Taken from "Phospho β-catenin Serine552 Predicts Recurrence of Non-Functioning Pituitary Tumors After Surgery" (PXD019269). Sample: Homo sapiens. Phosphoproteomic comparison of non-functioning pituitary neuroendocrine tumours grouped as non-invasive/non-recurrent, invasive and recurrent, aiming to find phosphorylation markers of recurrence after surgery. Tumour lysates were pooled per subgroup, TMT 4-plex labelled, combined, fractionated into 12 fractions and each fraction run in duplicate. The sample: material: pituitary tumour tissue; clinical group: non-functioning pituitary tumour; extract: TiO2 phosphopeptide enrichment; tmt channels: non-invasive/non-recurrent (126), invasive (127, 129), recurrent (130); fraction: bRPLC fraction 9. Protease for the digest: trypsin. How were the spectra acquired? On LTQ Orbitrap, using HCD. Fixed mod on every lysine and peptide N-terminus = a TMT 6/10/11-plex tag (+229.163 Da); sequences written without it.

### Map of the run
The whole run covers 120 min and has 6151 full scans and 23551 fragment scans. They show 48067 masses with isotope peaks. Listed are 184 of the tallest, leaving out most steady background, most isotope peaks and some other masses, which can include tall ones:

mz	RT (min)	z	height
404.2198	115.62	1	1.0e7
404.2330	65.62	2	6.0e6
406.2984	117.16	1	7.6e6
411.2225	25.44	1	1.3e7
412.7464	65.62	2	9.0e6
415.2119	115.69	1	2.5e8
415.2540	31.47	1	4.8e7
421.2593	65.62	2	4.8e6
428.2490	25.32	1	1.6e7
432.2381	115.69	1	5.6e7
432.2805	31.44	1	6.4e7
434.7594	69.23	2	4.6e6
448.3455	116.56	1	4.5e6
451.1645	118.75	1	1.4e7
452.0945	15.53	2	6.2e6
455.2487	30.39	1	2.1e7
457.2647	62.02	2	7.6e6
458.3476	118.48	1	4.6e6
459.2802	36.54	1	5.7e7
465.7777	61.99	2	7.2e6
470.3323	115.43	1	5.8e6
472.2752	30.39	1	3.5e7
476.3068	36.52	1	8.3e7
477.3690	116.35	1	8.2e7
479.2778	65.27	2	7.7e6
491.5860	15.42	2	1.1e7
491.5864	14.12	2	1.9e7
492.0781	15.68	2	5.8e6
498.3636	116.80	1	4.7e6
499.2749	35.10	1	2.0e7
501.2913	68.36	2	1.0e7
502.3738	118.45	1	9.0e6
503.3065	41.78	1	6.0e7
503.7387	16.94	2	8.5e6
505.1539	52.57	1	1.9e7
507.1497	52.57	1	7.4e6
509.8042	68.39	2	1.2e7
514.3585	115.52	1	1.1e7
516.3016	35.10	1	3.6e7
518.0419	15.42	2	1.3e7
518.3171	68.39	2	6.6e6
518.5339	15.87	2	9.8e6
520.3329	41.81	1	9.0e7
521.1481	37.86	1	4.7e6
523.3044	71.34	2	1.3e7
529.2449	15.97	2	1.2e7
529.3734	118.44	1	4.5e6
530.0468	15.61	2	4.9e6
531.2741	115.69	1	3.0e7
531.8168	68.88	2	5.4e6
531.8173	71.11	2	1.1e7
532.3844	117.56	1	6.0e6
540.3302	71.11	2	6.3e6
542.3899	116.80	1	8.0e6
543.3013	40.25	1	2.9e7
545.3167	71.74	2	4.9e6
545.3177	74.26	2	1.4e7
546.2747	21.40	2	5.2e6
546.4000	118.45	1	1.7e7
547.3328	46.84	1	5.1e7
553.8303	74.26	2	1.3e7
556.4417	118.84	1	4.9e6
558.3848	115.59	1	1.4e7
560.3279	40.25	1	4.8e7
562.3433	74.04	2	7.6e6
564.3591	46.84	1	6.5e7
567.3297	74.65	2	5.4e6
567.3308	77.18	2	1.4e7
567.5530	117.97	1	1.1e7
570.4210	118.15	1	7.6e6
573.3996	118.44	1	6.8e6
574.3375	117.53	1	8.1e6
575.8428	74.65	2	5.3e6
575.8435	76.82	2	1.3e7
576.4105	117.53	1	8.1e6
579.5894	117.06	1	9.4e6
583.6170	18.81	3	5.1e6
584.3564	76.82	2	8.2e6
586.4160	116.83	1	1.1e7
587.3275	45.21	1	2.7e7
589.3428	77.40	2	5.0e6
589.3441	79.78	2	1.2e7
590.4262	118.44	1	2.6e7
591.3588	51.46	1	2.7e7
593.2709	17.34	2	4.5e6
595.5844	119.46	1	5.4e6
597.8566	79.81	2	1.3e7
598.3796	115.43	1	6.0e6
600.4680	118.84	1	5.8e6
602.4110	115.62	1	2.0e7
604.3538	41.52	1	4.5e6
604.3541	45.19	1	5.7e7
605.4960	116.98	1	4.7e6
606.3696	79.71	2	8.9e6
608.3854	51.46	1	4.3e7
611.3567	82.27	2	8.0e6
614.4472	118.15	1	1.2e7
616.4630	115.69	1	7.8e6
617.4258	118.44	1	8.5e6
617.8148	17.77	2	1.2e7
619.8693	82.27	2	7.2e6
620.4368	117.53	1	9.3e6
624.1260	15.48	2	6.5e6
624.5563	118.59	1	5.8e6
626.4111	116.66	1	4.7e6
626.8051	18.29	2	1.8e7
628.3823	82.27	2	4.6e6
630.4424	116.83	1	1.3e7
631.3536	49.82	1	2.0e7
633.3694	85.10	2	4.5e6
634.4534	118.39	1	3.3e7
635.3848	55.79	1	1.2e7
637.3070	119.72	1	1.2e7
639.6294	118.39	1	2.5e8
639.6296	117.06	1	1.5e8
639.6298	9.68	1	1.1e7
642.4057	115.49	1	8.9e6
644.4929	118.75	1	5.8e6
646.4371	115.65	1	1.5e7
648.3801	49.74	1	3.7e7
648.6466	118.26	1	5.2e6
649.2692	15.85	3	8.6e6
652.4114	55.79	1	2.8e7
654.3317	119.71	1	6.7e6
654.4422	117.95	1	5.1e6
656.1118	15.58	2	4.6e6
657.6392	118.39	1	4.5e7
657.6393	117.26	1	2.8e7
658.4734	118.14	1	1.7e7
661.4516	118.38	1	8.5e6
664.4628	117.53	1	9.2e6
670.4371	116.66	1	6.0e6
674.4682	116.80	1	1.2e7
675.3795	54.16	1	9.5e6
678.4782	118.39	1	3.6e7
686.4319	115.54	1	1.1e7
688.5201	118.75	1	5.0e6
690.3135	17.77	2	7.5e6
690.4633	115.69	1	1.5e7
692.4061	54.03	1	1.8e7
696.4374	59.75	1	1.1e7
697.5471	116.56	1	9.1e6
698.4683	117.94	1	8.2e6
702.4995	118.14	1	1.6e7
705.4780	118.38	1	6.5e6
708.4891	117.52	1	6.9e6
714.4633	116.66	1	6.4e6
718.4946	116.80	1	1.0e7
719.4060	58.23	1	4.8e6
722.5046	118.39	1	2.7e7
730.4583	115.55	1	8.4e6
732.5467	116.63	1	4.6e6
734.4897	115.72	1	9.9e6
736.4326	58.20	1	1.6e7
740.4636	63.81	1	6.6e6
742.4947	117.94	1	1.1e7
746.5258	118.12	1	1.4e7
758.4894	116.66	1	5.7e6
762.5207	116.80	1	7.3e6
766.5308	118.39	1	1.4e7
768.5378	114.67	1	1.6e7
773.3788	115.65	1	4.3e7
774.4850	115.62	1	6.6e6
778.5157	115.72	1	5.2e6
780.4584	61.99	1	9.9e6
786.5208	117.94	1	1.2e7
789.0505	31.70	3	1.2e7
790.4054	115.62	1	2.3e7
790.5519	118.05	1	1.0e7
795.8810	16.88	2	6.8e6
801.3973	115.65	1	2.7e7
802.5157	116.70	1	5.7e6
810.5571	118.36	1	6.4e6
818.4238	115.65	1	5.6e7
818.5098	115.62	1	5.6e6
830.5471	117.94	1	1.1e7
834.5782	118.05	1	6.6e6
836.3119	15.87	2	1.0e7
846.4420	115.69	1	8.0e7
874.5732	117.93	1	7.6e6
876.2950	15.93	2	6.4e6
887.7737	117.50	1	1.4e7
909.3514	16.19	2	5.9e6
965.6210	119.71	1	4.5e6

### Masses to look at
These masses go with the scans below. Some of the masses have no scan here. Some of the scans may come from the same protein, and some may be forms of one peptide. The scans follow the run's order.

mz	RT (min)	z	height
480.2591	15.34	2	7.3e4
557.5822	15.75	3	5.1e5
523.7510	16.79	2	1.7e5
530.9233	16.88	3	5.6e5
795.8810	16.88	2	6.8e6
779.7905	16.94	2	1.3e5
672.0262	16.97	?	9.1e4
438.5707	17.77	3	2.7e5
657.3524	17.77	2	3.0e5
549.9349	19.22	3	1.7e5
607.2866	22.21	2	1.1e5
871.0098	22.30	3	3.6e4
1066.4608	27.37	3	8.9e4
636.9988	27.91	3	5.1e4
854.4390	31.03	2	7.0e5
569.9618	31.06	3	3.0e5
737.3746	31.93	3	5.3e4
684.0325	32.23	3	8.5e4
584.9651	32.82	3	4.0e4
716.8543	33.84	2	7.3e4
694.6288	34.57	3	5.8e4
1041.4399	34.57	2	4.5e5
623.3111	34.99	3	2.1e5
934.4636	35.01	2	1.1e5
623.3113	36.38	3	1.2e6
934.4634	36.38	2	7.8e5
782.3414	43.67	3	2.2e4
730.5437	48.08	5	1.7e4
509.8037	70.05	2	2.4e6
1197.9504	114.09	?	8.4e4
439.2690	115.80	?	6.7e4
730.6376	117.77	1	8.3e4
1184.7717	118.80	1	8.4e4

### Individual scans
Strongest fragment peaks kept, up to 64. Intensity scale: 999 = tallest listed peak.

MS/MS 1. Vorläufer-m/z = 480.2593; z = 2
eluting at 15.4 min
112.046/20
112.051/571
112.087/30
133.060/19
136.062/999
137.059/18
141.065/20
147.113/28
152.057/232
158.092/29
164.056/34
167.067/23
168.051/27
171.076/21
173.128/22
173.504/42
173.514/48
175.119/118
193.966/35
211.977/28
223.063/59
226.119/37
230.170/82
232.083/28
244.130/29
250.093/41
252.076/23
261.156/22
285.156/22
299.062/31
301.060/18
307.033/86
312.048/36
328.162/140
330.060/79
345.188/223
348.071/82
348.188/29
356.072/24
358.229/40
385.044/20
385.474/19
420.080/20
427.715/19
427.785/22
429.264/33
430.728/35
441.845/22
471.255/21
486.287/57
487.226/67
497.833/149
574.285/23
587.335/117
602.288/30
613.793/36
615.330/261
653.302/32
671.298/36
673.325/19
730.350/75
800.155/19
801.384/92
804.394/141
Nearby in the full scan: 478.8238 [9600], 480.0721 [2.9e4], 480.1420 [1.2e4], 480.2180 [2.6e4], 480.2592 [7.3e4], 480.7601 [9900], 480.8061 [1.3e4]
Fragment annotation:
175.119 → y1
602.288 → y6
673.325 → y7
358.229 → b2
486.287 → b4
158.092 → y1-NH3
328.162 → y7-H2O++
471.255 → precursor-H2O++
112.087 → immonium R-NH3
230.170 → whole tag
Call: GAGADSPR
Estimated confidence: 0.60
Protein: Palmitoyltransferase ZDHHC1 (ZDHHC1, Q8WTX9), if the peptide is right

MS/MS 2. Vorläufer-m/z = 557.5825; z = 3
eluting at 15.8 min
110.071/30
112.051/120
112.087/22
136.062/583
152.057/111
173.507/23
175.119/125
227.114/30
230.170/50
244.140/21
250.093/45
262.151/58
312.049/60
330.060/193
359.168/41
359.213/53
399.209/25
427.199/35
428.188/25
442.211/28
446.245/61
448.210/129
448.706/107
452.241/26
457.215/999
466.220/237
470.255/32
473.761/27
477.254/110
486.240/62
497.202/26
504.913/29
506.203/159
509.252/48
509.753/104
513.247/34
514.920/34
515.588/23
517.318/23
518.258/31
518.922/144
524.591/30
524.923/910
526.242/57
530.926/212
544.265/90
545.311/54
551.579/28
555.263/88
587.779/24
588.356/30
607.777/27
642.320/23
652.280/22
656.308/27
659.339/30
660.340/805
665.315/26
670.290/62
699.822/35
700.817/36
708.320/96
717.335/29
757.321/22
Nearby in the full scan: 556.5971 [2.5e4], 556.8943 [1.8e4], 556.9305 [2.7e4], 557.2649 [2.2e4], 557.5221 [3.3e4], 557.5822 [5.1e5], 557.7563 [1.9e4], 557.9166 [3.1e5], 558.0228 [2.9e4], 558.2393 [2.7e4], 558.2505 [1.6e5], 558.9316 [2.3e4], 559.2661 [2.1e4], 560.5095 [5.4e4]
Fragment annotation:
175.119 → y1
262.151 → y2
399.209 → y3
486.240 → y4
506.203 → y8++
359.213 → b1
446.245 → b2
545.311 → b3
660.340 → b4
452.241 → b6++
509.753 → b7++
244.140 → y2-H2O
555.263 → y5-H3PO4
670.290 → y6-H3PO4
457.215 → y8-H3PO4++
497.202 → y8-H2O++
607.777 → y11-H3PO4++
544.265 → b8-H3PO4++
587.779 → b9-H3PO4++
656.308 → b10-H3PO4++
699.822 → b11-H3PO4++
517.318 → a3
524.923 → precursor-H3PO4+++
551.579 → precursor-H2O+++
359.168 → DSR internal
110.071 → immonium H
112.087 → immonium R-NH3
230.170 → whole tag
Call: ESVDSRDS(+79.97)SHSR
Estimated confidence: 0.98
Protein: Thyroid hormone receptor-associated protein 3 (THRAP3, Q9Y2W1)

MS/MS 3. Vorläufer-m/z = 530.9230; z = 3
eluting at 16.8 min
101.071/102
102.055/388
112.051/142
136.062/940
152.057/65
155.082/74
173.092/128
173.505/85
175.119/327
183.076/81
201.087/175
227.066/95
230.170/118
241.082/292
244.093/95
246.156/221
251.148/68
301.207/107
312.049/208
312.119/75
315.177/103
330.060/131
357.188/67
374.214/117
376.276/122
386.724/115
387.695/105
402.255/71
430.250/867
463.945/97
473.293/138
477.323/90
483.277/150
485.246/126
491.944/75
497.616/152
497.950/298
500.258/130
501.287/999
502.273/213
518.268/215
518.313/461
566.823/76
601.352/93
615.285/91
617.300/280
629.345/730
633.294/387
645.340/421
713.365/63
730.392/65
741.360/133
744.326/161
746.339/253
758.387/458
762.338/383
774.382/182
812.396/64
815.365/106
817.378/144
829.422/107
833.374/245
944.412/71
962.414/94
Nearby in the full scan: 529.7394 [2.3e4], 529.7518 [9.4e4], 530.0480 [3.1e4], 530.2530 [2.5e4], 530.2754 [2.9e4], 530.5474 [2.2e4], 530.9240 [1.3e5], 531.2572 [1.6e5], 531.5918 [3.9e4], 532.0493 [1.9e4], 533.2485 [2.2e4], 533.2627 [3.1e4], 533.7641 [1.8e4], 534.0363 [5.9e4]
Fragment annotation:
175.119 → y1
246.156 → y2
962.414 → y8
430.250 → b2
501.287 → b3
629.345 → b4
944.412 → y8-H2O
483.277 → b3-H2O
402.255 → a2
473.293 → a3
601.352 → a4
101.071 → immonium Q
102.055 → immonium E
230.170 → whole tag
Call: EAAQAIFAS(+79.97)M(+15.99)AR
Estimated confidence: 0.90
Protein: Vang-like protein 2 (VANGL2, Q9ULK5)

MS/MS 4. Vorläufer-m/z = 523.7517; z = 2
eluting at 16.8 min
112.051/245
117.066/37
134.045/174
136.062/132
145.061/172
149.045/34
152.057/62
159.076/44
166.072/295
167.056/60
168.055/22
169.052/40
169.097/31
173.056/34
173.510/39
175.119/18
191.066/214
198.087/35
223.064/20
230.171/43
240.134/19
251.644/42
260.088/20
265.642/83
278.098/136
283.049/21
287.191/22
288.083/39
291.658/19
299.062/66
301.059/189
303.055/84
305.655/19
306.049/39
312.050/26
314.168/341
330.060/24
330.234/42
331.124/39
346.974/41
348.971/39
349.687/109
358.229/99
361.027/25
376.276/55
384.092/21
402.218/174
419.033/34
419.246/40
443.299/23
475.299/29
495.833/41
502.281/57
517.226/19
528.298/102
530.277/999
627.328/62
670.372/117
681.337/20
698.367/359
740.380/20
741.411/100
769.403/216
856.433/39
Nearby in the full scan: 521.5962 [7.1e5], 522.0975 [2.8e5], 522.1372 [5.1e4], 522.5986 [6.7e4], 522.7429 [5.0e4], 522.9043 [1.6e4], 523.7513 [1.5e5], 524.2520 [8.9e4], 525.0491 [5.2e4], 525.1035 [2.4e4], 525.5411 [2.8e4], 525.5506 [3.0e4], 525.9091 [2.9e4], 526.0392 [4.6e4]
Fragment annotation:
134.045 → y1
191.066 → y2
278.098 → y3
517.226 → y6
287.191 → b1
402.218 → b2
530.277 → b3
627.328 → b4
698.367 → b5
769.403 → b6
856.433 → b7
173.056 → y2-H2O
260.088 → y3-H2O
331.124 → y4-H2O
681.337 → b5-NH3
502.281 → a3
670.372 → a5
741.411 → a6
117.066 → SG-CO internal
145.061 → SG internal
159.076 → AS internal
169.097 → PA internal
240.134 → PAA internal
230.171 → whole tag
Call: GDQPAASGD
Estimated confidence: 0.99
Protein: Membrane-associated progesterone receptor component 1 (PGRMC1, O00264)

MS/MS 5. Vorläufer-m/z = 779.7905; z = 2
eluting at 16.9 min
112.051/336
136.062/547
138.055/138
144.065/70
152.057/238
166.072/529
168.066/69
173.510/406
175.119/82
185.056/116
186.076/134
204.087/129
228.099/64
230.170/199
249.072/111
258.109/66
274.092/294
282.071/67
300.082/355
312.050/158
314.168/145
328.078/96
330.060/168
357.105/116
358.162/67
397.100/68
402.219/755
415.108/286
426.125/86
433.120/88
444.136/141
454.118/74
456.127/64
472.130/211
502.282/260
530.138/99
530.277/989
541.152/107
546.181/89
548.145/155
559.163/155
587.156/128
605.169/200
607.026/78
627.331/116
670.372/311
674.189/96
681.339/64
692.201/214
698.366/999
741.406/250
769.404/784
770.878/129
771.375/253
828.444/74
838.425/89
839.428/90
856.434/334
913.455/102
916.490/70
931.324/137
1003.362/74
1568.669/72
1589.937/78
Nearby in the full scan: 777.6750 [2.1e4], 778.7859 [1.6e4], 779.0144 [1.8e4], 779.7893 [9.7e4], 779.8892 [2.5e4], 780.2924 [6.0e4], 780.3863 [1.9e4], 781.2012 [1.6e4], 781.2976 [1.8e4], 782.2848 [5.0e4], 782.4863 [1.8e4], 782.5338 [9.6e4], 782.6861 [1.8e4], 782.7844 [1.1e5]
Relative to scan 4, this peptide measures about 512.08 Da heavier. Recurring here: scan 4's b2, b3, b4, b5, b6 and b7.
Fragment annotation:
249.072 → y2
402.219 → b2
530.277 → b3
627.331 → b4
698.366 → b5
769.404 → b6
856.434 → b7
913.455 → b8
433.120 → y4-H3PO4
548.145 → y5-H3PO4
605.169 → y6-H3PO4
692.201 → y7-H3PO4
931.324 → y10-H3PO4
681.339 → b5-NH3
838.425 → b7-H2O
502.282 → a3
670.372 → a5
741.406 → a6
828.444 → a7
230.170 → whole tag
839.428 → b7-H2O iso1
Call: GDQPAASGDS(+79.97)DDD
Estimated confidence: 0.99
Protein: Membrane-associated progesterone receptor component 1 (PGRMC1, O00264)

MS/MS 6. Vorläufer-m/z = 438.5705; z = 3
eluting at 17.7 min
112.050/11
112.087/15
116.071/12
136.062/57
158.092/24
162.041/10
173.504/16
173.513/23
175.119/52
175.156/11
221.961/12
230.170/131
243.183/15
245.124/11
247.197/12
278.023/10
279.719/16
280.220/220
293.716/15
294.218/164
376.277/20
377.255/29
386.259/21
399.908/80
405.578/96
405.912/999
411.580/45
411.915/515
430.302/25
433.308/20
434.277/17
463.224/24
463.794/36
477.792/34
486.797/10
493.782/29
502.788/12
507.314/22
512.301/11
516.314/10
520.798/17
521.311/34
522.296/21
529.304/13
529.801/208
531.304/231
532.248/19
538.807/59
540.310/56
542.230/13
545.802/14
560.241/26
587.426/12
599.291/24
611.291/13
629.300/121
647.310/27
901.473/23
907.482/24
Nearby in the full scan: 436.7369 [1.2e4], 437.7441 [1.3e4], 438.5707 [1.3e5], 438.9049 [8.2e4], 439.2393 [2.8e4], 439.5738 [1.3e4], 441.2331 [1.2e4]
Fragment annotation:
175.119 → y1
463.224 → y5
587.426 → b1
294.218 → b1++
158.092 → y1-NH3
245.124 → y2-NH3
532.248 → y6-H3PO4
629.300 → y7-H3PO4
377.255 → b3-H3PO4++
434.277 → b5-H3PO4++
477.792 → b6-H3PO4++
521.311 → b7-H3PO4++
405.912 → precursor-H3PO4+++
112.087 → immonium R-NH3
230.170 → whole tag
Call: KPS(+79.97)GGSSR
Estimated confidence: 0.95
Protein: General transcription factor IIF subunit 1 (GTF2F1, P35269)

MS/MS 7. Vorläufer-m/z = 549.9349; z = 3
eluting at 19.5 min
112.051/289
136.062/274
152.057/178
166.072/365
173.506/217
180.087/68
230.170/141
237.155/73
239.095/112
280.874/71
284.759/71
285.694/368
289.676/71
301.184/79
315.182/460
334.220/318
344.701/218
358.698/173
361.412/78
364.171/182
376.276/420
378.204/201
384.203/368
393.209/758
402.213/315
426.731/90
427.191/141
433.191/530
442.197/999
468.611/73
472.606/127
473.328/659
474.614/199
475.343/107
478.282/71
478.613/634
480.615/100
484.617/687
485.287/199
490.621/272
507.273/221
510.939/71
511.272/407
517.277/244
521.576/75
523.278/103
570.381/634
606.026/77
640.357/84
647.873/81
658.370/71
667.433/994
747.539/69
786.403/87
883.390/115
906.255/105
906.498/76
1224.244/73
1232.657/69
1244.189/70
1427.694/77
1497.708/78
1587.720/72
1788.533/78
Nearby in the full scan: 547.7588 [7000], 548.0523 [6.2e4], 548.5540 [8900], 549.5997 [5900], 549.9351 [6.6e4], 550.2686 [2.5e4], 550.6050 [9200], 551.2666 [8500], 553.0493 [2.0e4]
Fragment annotation:
376.276 → y1
473.328 → y2
570.381 → y3
285.694 → y3++
667.433 → y4
334.220 → y4++
237.155 → b2++
364.171 → b4++
315.182 → b4-H3PO4++
358.698 → b5-H3PO4++
883.390 → b6-H3PO4
442.197 → b6-H3PO4++
517.277 → precursor-H3PO4+++
230.170 → whole tag
Call: SRSS(+79.97)SS(+79.97)PPPK
Estimated confidence: 0.70
Not ruled out: SRS(+79.97)SSS(+79.97)PPPK (0.20); S(+79.97)RSSSS(+79.97)PPPK (0.10)
Protein: Serine/arginine repetitive matrix protein 2 (SRRM2, Q9UQ35)

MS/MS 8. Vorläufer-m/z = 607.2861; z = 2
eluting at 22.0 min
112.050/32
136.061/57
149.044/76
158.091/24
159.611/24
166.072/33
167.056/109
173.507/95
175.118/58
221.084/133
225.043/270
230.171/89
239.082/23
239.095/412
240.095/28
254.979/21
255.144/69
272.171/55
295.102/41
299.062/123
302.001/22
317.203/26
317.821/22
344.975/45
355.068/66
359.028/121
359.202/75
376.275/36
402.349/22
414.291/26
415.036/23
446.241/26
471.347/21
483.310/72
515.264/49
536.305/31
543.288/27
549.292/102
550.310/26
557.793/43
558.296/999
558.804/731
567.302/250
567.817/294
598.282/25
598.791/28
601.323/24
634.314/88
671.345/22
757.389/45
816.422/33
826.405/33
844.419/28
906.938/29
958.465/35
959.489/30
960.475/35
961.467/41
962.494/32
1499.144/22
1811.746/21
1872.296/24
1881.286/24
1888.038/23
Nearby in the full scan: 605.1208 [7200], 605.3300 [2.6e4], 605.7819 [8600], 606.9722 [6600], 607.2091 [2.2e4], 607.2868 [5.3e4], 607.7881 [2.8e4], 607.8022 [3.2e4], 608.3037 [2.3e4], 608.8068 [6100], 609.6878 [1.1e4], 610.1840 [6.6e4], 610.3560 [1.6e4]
Fragment annotation:
175.118 → y1
272.171 → y2
359.202 → y3
601.323 → y5
317.203 → b1
446.241 → b2
158.091 → y1-NH3
255.144 → y2-NH3
515.264 → b3-H3PO4
757.389 → b5-H3PO4
844.419 → b6-H3PO4
558.296 → precursor-H3PO4++
598.282 → precursor-H2O++
230.171 → whole tag
Call: SES(+79.97)LESPR
Estimated confidence: 0.99
Protein: Rho guanine nucleotide exchange factor 2 (ARHGEF2, Q92974)

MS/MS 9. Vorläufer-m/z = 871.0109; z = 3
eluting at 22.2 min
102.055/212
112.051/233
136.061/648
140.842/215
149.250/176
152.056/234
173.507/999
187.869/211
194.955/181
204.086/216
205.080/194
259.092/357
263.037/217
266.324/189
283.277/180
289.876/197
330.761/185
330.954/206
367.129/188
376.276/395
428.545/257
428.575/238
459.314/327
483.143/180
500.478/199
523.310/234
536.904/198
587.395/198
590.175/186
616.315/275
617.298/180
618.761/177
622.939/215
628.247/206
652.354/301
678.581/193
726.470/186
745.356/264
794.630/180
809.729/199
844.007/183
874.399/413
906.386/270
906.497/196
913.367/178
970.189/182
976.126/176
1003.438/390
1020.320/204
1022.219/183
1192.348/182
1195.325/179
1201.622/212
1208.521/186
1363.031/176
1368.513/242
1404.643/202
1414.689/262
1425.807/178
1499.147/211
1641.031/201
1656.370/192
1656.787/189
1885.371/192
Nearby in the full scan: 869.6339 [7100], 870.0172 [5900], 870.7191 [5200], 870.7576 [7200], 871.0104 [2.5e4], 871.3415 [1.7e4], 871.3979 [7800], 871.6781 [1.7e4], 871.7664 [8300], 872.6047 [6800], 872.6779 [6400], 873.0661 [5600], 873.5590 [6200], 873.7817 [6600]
Fragment annotation:
376.276 → y1
523.310 → y2
652.354 → y3
616.315 → b4
745.356 → b5
874.399 → b6
1003.438 → b7
459.314 → y2-CH4SO
102.055 → immonium E
Call: GAEEEEEEEDDDS(+79.97)GEEM(+15.99)K
Estimated confidence: 0.90
Protein: Dematin (DMTN, Q08495)

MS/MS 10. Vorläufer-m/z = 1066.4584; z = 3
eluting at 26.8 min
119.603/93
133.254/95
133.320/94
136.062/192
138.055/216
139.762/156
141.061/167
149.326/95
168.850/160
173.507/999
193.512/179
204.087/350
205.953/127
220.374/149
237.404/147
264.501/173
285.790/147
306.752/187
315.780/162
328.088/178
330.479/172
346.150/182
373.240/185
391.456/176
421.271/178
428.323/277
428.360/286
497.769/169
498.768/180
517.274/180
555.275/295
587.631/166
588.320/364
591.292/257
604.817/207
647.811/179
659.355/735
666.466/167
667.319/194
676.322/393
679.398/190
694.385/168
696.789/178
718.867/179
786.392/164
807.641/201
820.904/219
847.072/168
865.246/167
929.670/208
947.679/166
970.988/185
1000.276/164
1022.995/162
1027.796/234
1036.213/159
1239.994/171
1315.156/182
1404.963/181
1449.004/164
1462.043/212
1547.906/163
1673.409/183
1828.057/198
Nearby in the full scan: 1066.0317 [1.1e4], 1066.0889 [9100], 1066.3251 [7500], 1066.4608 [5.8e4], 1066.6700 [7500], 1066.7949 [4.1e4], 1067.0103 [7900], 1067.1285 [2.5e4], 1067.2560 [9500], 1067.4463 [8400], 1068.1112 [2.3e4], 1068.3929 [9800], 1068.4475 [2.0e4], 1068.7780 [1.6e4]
Fragment annotation: no assignments
Call: unknown

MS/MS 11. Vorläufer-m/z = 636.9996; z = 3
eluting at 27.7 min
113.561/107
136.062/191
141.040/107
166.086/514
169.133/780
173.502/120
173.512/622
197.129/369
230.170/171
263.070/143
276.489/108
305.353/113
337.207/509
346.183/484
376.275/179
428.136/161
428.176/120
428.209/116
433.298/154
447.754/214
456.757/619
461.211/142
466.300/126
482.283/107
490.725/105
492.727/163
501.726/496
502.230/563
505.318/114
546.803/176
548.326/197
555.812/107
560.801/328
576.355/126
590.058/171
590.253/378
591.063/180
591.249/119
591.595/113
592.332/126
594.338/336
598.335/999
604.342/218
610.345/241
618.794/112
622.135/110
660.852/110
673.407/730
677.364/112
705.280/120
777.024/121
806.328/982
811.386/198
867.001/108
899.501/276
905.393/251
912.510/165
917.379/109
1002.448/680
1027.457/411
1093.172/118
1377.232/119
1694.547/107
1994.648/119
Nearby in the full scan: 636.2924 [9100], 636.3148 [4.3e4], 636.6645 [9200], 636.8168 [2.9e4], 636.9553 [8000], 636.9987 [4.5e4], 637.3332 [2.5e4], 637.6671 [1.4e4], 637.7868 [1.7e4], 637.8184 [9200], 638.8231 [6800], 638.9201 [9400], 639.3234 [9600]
Fragment annotation:
376.275 → y1
505.318 → y2
576.355 → y3
673.407 → y4
337.207 → y4++
899.501 → y6
618.794 → b9++
912.510 → b7-H3PO4
456.757 → b7-H3PO4++
604.342 → precursor-H3PO4+++
230.170 → whole tag
Call: RSPSVSS(+79.97)PEPAEK
Estimated confidence: 0.50
Not ruled out: RSPSVS(+79.97)SPEPAEK (0.25); RS(+79.97)PSVSSPEPAEK (0.05); RSPS(+79.97)VSSPEPAEK (0.05)
Protein: Serine/arginine repetitive matrix protein 2 (SRRM2, Q9UQ35)

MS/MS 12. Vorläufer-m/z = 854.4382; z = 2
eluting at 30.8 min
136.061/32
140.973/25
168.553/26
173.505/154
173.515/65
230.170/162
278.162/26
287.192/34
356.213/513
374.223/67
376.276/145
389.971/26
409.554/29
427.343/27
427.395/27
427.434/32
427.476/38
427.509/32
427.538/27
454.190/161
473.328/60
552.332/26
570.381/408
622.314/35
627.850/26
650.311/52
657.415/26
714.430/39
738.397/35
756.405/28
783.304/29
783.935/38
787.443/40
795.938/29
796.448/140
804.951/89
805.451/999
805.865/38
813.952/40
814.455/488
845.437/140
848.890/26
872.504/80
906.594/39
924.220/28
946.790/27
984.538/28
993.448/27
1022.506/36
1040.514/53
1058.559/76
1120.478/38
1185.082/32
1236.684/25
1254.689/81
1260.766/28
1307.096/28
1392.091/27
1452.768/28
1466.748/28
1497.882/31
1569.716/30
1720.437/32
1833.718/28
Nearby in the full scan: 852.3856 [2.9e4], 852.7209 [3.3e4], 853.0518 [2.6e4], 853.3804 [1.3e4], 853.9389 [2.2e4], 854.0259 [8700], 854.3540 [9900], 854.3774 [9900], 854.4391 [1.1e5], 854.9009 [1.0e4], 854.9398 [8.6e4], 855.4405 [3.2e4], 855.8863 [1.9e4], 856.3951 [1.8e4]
Fragment annotation:
376.276 → y1
473.328 → y2
570.381 → y3
657.415 → y4
714.430 → y5
872.504 → y7
1058.559 → y9
1254.689 → y11
627.850 → y11++
287.192 → b1
454.190 → b2
650.311 → b4
1236.684 → y11-H2O
356.213 → b2-H3PO4
552.332 → b4-H3PO4
738.397 → b6-H3PO4
1040.514 → b10-H3PO4
1120.478 → b10-H2O
622.314 → a4
805.451 → precursor-H3PO4++
845.437 → precursor-H2O++
230.170 → whole tag
Call: GS(+79.97)PVGEGTGSPPK
Estimated confidence: 0.99
Protein: Alpha-adducin (ADD1, P35611)

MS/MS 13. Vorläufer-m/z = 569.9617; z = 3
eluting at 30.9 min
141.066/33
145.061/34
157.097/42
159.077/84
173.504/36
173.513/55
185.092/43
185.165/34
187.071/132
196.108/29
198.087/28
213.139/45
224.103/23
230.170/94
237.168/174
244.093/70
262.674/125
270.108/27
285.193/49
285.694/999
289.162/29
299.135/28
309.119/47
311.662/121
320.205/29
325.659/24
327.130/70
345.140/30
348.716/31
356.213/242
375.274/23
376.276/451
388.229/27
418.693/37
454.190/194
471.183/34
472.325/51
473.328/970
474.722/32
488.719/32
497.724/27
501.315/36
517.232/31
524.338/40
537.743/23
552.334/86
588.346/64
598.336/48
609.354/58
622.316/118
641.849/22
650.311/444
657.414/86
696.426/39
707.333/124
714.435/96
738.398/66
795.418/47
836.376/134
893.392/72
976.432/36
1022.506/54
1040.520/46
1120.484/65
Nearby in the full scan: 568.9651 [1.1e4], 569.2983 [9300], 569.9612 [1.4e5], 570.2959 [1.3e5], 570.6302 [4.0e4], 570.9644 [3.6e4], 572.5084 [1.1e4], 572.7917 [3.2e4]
Same neutral mass as scan 12, in a different charge state and at about the same time. Shared peaks include scan 12's b2, b4, y1, y2, y4 and y5.
Fragment annotation:
376.276 → y1
473.328 → y2
237.168 → y2++
285.694 → y3++
657.414 → y4
714.435 → y5
454.190 → b2
650.311 → b4
707.333 → b5
836.376 → b6
893.392 → b7
320.205 → y4-H2O++
696.426 → y5-H2O
348.716 → y5-H2O++
356.213 → b2-H3PO4
552.334 → b4-H3PO4
609.354 → b5-H3PO4
738.398 → b6-H3PO4
795.418 → b7-H3PO4
976.432 → b8-H2O
1040.520 → b10-H3PO4
1120.484 → b10-H2O
622.316 → a4
141.066 → GT-H2O internal
145.061 → GS internal
157.097 → VG internal
159.077 → GT internal
185.092 → SP internal
187.071 → GE internal
244.093 → GEG internal
345.140 → GEGT internal
230.170 → whole tag
Call: GS(+79.97)PVGEGTGSPPK
Estimated confidence: 0.99
Protein: Alpha-adducin (ADD1, P35611)

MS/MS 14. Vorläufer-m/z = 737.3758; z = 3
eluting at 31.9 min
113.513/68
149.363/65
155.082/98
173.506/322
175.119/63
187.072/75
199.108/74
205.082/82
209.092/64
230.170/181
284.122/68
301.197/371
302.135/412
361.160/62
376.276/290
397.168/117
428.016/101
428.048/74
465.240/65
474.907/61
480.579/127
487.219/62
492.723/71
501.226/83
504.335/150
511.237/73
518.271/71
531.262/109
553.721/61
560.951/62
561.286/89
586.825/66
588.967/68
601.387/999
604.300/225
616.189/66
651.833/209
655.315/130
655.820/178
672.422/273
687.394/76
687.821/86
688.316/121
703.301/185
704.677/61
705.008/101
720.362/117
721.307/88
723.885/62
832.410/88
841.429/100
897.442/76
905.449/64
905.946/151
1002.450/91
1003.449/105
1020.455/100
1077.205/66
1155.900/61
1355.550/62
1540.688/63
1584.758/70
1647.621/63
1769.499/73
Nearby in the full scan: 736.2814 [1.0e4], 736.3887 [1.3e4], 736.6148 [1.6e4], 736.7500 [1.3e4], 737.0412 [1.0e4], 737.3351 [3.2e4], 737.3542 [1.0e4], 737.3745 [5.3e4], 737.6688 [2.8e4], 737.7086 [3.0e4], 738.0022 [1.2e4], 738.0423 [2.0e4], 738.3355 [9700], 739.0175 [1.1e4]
Fragment annotation:
376.276 → y1
504.335 → y2
601.387 → y3
301.197 → y3++
672.422 → y4
586.825 → y9++
397.168 → b1
721.307 → b5-H2O
1020.455 → b8-H2O
230.170 → whole tag
Call: S(+79.97)PGSTPTTPTSSQAPQK
Estimated confidence: 0.70
Not ruled out: SPGST(+79.97)PTTPTSSQAPQK (0.10); SPGS(+79.97)TPTTPTSSQAPQK (0.05)
Protein: Nuclear pore complex protein Nup214 (NUP214, P35658)

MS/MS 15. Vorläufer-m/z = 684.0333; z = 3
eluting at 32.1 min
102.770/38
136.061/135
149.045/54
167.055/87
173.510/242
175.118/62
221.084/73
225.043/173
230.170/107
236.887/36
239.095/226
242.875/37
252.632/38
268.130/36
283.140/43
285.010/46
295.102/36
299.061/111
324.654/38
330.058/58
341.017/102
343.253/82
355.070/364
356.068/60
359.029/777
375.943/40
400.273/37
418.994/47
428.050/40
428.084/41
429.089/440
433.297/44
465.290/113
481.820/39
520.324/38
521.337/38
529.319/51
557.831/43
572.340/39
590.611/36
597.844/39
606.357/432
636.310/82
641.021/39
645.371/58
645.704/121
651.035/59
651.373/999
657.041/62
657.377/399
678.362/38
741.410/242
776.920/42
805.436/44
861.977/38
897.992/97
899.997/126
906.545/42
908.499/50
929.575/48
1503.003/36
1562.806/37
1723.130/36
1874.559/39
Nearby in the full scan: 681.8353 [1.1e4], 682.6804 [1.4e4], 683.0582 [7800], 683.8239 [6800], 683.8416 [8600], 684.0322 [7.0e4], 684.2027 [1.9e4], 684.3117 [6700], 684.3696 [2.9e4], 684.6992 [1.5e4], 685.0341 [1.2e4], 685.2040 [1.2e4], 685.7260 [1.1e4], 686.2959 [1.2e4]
Fragment annotation:
175.118 → y1
929.575 → y6
465.290 → y6++
529.319 → y7++
557.831 → y8++
606.357 → y9++
343.253 → b1
400.273 → b2
597.844 → y9-NH3++
776.920 → y13-H3PO4++
805.436 → y14-H3PO4++
741.410 → b6-H3PO4
651.373 → precursor-H3PO4+++
678.362 → precursor-NH3+++
283.140 → PGQ internal
230.170 → whole tag
Call: LGASNS(+79.97)PGQPNSVKR
Estimated confidence: 0.70
Not ruled out: LGAS(+79.97)NSPGQPNSVKR (0.25)
Protein: RNA-binding protein 25 (RBM25, P49756)

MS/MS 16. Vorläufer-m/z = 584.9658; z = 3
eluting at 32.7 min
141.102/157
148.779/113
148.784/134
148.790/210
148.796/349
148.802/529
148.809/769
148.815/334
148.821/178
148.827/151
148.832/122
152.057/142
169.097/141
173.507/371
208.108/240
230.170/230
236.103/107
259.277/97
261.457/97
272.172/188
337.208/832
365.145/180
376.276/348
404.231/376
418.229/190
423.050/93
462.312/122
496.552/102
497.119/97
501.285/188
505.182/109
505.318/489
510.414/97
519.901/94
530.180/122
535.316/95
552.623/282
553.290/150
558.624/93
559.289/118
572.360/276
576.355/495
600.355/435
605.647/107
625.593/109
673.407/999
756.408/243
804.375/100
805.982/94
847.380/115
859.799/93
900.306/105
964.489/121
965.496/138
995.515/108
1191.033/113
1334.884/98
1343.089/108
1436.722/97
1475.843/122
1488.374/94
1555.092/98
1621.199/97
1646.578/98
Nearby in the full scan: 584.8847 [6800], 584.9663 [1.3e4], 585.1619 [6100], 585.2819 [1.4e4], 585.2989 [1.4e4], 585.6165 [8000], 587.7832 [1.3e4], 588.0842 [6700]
Fragment annotation:
376.276 → y1
505.318 → y2
576.355 → y3
673.407 → y4
337.208 → y4++
501.285 → b3
600.355 → b4
756.408 → b6-H3PO4
572.360 → a4
230.170 → whole tag
Call: SPSVSS(+79.97)PEPAEK
Estimated confidence: 0.85
Not ruled out: SPSVS(+79.97)SPEPAEK (0.15)
Protein: Serine/arginine repetitive matrix protein 2 (SRRM2, Q9UQ35)

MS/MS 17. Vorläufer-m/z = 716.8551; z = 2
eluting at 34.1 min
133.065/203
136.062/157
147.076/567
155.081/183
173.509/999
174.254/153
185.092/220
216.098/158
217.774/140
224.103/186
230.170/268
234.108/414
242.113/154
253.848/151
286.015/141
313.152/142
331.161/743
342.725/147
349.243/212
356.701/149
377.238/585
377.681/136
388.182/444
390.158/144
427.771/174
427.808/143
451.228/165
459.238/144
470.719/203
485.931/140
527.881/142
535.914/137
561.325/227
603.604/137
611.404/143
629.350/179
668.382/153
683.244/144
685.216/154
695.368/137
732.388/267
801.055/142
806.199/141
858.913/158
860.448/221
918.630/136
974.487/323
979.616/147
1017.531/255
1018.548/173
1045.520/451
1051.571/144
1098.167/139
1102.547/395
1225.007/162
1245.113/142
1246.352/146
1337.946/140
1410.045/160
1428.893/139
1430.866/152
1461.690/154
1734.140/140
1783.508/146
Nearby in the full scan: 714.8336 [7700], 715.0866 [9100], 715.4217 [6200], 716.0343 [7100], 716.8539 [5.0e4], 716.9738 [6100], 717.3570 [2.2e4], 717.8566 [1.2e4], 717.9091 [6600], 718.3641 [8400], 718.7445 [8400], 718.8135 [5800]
Fragment annotation:
147.076 → y1
234.108 → y2
331.161 → y3
388.182 → y4
377.238 → b1
561.325 → b3
732.388 → b5
860.448 → b6
974.487 → b8
1045.520 → b9
1102.547 → b10
216.098 → y2-H2O
313.152 → y3-H2O
349.243 → a1
1017.531 → a9
224.103 → PSG-H2O internal
242.113 → PSG internal
230.170 → whole tag
Call: FPSGNQGGAGPSQ
Estimated confidence: 0.99
Protein: Transitional endoplasmic reticulum ATPase (VCP, P55072)

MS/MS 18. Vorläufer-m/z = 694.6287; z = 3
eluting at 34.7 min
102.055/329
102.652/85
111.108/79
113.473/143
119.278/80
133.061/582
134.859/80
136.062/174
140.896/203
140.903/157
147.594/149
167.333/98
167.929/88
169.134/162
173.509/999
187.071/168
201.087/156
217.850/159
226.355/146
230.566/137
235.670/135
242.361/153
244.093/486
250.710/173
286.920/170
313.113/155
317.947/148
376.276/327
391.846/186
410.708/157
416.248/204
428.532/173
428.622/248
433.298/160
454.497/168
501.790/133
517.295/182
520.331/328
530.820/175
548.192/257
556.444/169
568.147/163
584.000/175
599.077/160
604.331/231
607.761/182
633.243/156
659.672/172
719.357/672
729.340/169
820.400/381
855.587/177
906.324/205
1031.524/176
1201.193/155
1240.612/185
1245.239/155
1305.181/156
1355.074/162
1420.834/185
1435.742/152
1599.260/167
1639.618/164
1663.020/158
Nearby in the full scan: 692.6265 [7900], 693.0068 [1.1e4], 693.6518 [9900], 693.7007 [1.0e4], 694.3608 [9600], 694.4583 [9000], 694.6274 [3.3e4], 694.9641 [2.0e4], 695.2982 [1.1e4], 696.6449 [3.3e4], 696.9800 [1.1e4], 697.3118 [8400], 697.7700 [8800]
Fragment annotation:
133.061 → y1
633.243 → y7
416.248 → b1
517.295 → b2
604.331 → b3
719.357 → b4
820.400 → b5
244.093 → y2-H2O
102.055 → immonium E
Call: WTSDTQGDEAEAGEGGEN
Estimated confidence: 0.90
Protein: 14-3-3 protein zeta/delta (YWHAZ, P63104)

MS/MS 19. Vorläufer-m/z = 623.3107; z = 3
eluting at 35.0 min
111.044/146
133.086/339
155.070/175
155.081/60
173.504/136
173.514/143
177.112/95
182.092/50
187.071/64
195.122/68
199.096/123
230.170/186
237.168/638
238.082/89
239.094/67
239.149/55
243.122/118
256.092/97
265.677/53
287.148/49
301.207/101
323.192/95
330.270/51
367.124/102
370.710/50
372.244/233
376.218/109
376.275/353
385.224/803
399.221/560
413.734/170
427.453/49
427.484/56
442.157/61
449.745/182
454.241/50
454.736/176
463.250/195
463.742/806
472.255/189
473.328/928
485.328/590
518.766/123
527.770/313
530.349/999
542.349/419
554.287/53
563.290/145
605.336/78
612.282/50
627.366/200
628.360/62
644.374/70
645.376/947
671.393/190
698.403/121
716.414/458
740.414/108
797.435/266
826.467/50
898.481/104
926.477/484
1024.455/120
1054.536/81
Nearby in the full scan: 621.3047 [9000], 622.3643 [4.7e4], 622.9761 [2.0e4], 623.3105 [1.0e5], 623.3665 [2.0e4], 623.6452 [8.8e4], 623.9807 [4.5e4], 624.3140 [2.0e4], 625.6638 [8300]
Fragment annotation:
376.275 → y1
473.328 → y2
237.168 → y2++
530.349 → y3
265.677 → y3++
645.376 → y4
323.192 → y4++
716.414 → y5
301.207 → b1
372.244 → b2
485.328 → b3
542.349 → b4
671.393 → b5
1024.455 → b8
627.366 → y4-H2O
698.403 → y5-H2O
826.467 → y6-H2O
413.734 → y6-H2O++
740.414 → b6-H3PO4
797.435 → b7-H3PO4
926.477 → b8-H3PO4
1054.536 → b9-H3PO4
155.081 → GP internal
187.071 → GE internal
230.170 → whole tag
Call: AALGES(+79.97)GEQADGPK
Estimated confidence: 0.99
Protein: Receptor-type tyrosine-protein phosphatase N2 (PTPRN2, Q92932)

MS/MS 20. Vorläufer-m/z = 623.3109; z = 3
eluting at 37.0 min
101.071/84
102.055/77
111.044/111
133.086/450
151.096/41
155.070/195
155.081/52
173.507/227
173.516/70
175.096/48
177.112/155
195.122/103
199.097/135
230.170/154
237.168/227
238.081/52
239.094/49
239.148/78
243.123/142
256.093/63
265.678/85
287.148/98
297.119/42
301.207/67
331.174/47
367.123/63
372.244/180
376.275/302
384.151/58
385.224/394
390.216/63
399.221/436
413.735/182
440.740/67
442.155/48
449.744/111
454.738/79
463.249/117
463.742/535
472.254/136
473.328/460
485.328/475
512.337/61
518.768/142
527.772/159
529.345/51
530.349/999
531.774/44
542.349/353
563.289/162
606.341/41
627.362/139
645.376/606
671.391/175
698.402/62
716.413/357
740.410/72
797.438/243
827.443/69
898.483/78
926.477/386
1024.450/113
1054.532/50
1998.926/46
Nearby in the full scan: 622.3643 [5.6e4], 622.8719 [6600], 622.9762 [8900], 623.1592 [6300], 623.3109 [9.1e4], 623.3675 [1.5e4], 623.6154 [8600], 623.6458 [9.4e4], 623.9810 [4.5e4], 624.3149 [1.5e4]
The same precursor as scan 19, but 2 min later. Shared peaks include scan 19's b8, y1, y2, y2++, y3, y3++, y4 and y5.
Fragment annotation:
376.275 → y1
473.328 → y2
237.168 → y2++
530.349 → y3
265.678 → y3++
645.376 → y4
716.413 → y5
301.207 → b1
372.244 → b2
485.328 → b3
542.349 → b4
671.391 → b5
1024.450 → b8
512.337 → y3-H2O
627.362 → y4-H2O
698.402 → y5-H2O
827.443 → y6-NH3
413.735 → y6-H2O++
740.410 → b6-H3PO4
797.438 → b7-H3PO4
926.477 → b8-H3PO4
1054.532 → b9-H3PO4
155.081 → GP internal
101.071 → immonium Q
102.055 → immonium E
230.170 → whole tag
Call: AALGES(+79.97)GEQADGPK
Estimated confidence: 0.99
Protein: Receptor-type tyrosine-protein phosphatase N2 (PTPRN2, Q92932)

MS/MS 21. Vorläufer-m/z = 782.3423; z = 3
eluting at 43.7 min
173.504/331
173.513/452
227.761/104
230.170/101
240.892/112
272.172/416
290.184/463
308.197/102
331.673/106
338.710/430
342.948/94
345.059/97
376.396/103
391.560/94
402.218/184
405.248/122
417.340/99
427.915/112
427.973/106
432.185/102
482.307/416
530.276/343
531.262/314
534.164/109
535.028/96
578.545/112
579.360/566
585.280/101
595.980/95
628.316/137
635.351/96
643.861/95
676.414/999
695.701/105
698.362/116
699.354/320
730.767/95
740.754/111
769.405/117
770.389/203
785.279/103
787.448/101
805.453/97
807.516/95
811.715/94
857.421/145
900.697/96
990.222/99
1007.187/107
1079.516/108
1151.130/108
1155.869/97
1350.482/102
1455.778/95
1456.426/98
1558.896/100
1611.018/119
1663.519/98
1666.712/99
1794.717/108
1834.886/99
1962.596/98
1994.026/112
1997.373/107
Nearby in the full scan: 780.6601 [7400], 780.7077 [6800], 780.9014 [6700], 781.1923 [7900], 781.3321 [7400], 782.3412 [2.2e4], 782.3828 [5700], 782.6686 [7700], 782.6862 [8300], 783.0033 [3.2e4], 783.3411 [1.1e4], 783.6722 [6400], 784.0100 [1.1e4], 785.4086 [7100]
Against scan 5, the neutral mass is about 786.44 Da heavier. The peaks in common include scan 5's b2, b3, b5 and b6.
Fragment annotation:
272.172 → y2
482.307 → y4
579.360 → y5
290.184 → y5++
676.414 → y6
338.710 → y6++
805.453 → y7
402.218 → b2
530.276 → b3
698.362 → b5
769.405 → b6
787.448 → y7-H2O
308.197 → PPL internal
405.248 → PPPL internal
230.170 → whole tag
Call: GDQPAAS(+79.97)GDSDDDEPPPLPR
Estimated confidence: 0.65
Not ruled out: GDQPAASGDS(+79.97)DDDEPPPLPR (0.20)
Protein: Membrane-associated progesterone receptor component 1 (PGRMC1, O00264)

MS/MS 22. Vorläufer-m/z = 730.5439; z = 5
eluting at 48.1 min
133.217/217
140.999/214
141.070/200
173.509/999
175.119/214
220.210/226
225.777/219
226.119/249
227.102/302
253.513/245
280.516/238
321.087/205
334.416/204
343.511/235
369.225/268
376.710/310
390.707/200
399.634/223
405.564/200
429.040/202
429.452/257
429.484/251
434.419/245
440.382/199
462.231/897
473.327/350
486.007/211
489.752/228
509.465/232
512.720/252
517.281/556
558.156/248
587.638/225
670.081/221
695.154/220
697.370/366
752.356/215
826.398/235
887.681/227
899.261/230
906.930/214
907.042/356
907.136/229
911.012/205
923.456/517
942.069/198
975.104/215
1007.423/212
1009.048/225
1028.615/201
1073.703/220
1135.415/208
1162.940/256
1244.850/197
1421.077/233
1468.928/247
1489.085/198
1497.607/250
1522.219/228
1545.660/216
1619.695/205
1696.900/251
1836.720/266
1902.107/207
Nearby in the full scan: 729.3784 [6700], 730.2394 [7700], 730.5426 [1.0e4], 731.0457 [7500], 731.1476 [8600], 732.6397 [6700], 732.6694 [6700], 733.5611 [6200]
Fragment annotation:
175.119 → y1
369.225 → y3
697.370 → y6
826.398 → y7
923.456 → y8
462.231 → y8++
517.281 → b3
Call: GTEPS(+79.97)PGGTPQPSRPVS(+79.97)PAGPPEGVPEEAQPPR
Estimated confidence: 0.30
Not ruled out: GTEPS(+79.97)PGGT(+79.97)PQPSRPVSPAGPPEGVPEEAQPPR (0.20); GTEPS(+79.97)PGGTPQPS(+79.97)RPVSPAGPPEGVPEEAQPPR (0.05)
Protein: B-cell CLL/lymphoma 7 protein family member C (BCL7C, Q8WUZ0), if the peptide is right

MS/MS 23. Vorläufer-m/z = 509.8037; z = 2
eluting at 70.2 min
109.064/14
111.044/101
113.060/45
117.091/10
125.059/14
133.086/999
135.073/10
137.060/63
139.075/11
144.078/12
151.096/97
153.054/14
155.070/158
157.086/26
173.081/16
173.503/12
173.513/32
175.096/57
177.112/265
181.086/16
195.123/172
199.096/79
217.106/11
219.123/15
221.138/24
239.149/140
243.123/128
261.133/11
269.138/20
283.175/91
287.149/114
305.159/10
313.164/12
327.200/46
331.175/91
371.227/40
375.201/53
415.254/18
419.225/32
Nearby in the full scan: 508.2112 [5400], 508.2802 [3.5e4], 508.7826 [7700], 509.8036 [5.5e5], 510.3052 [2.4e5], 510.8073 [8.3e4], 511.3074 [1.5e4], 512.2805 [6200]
Fragment annotation: no assignments
Call: no peptide assigned

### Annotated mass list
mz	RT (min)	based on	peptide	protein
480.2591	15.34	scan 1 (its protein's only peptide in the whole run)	GAGADSPR (uncertain)	ZDHHC1, if the peptide is right (rests on one peptide)
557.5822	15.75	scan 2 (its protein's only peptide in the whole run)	ESVDSRDS(+79.97)SHSR	THRAP3 (rests on one peptide)
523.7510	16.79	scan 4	GDQPAASGD	PGRMC1
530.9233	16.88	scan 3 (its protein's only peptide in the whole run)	EAAQAIFAS(+79.97)M(+15.99)AR	VANGL2 (rests on one peptide)
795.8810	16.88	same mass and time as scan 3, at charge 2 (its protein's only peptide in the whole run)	EAAQAIFAS(+79.97)M(+15.99)AR	VANGL2 (rests on one peptide)
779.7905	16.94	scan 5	GDQPAASGDS(+79.97)DDD	PGRMC1
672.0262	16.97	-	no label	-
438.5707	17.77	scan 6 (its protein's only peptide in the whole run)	KPS(+79.97)GGSSR	GTF2F1 (rests on one peptide)
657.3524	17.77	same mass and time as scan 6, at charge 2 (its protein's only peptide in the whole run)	KPS(+79.97)GGSSR	GTF2F1 (rests on one peptide)
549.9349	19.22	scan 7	SRSS(+79.97)SS(+79.97)PPPK (site uncertain)	SRRM2
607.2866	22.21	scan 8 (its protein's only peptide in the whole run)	SES(+79.97)LESPR	ARHGEF2 (rests on one peptide)
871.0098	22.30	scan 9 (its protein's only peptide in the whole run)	GAEEEEEEEDDDS(+79.97)GEEM(+15.99)K	DMTN (rests on one peptide)
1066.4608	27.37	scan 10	no label	-
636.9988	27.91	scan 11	RSPSVSS(+79.97)PEPAEK (site uncertain)	SRRM2
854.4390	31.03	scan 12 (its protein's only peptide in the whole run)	GS(+79.97)PVGEGTGSPPK	ADD1 (rests on one peptide)
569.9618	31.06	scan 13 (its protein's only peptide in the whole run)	GS(+79.97)PVGEGTGSPPK	ADD1 (rests on one peptide)
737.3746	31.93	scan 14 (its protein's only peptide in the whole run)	S(+79.97)PGSTPTTPTSSQAPQK (site uncertain)	NUP214 (rests on one peptide)
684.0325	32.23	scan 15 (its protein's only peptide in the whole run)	LGASNS(+79.97)PGQPNSVKR (site uncertain)	RBM25 (rests on one peptide)
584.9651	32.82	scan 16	SPSVSS(+79.97)PEPAEK (site uncertain)	SRRM2
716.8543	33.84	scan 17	FPSGNQGGAGPSQ	VCP
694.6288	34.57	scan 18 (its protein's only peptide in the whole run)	WTSDTQGDEAEAGEGGEN	YWHAZ (rests on one peptide)
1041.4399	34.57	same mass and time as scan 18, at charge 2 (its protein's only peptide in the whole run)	WTSDTQGDEAEAGEGGEN	YWHAZ (rests on one peptide)
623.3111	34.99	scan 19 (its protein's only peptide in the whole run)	AALGES(+79.97)GEQADGPK	PTPRN2 (rests on one peptide)
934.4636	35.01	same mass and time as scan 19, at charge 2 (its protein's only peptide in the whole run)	AALGES(+79.97)GEQADGPK	PTPRN2 (rests on one peptide)
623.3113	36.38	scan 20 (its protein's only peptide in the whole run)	AALGES(+79.97)GEQADGPK	PTPRN2 (rests on one peptide)
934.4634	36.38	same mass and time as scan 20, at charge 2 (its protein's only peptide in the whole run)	AALGES(+79.97)GEQADGPK	PTPRN2 (rests on one peptide)
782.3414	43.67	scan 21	GDQPAAS(+79.97)GDSDDDEPPPLPR (site uncertain)	PGRMC1
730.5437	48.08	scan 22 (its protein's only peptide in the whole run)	GTEPS(+79.97)PGGTPQPSRPVS(+79.97)PAGPPEGVPEEAQPPR (only a guess)	BCL7C, if the peptide is right (rests on one peptide)
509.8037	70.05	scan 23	no label	-
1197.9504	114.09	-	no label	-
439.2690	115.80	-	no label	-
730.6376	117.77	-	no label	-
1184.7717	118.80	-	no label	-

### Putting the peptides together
- Scans 4, 5 and 21: 3 peptides of Membrane-associated progesterone receptor component 1 (PGRMC1, O00264). These scans cover residues 48-67 of its 195 residues.
- Scans 7, 11 and 16: 3 peptides of Serine/arginine repetitive matrix protein 2 (SRRM2, Q9UQ35). These scans cover residues 815-824 and 1726-1738 of its 2752 residues.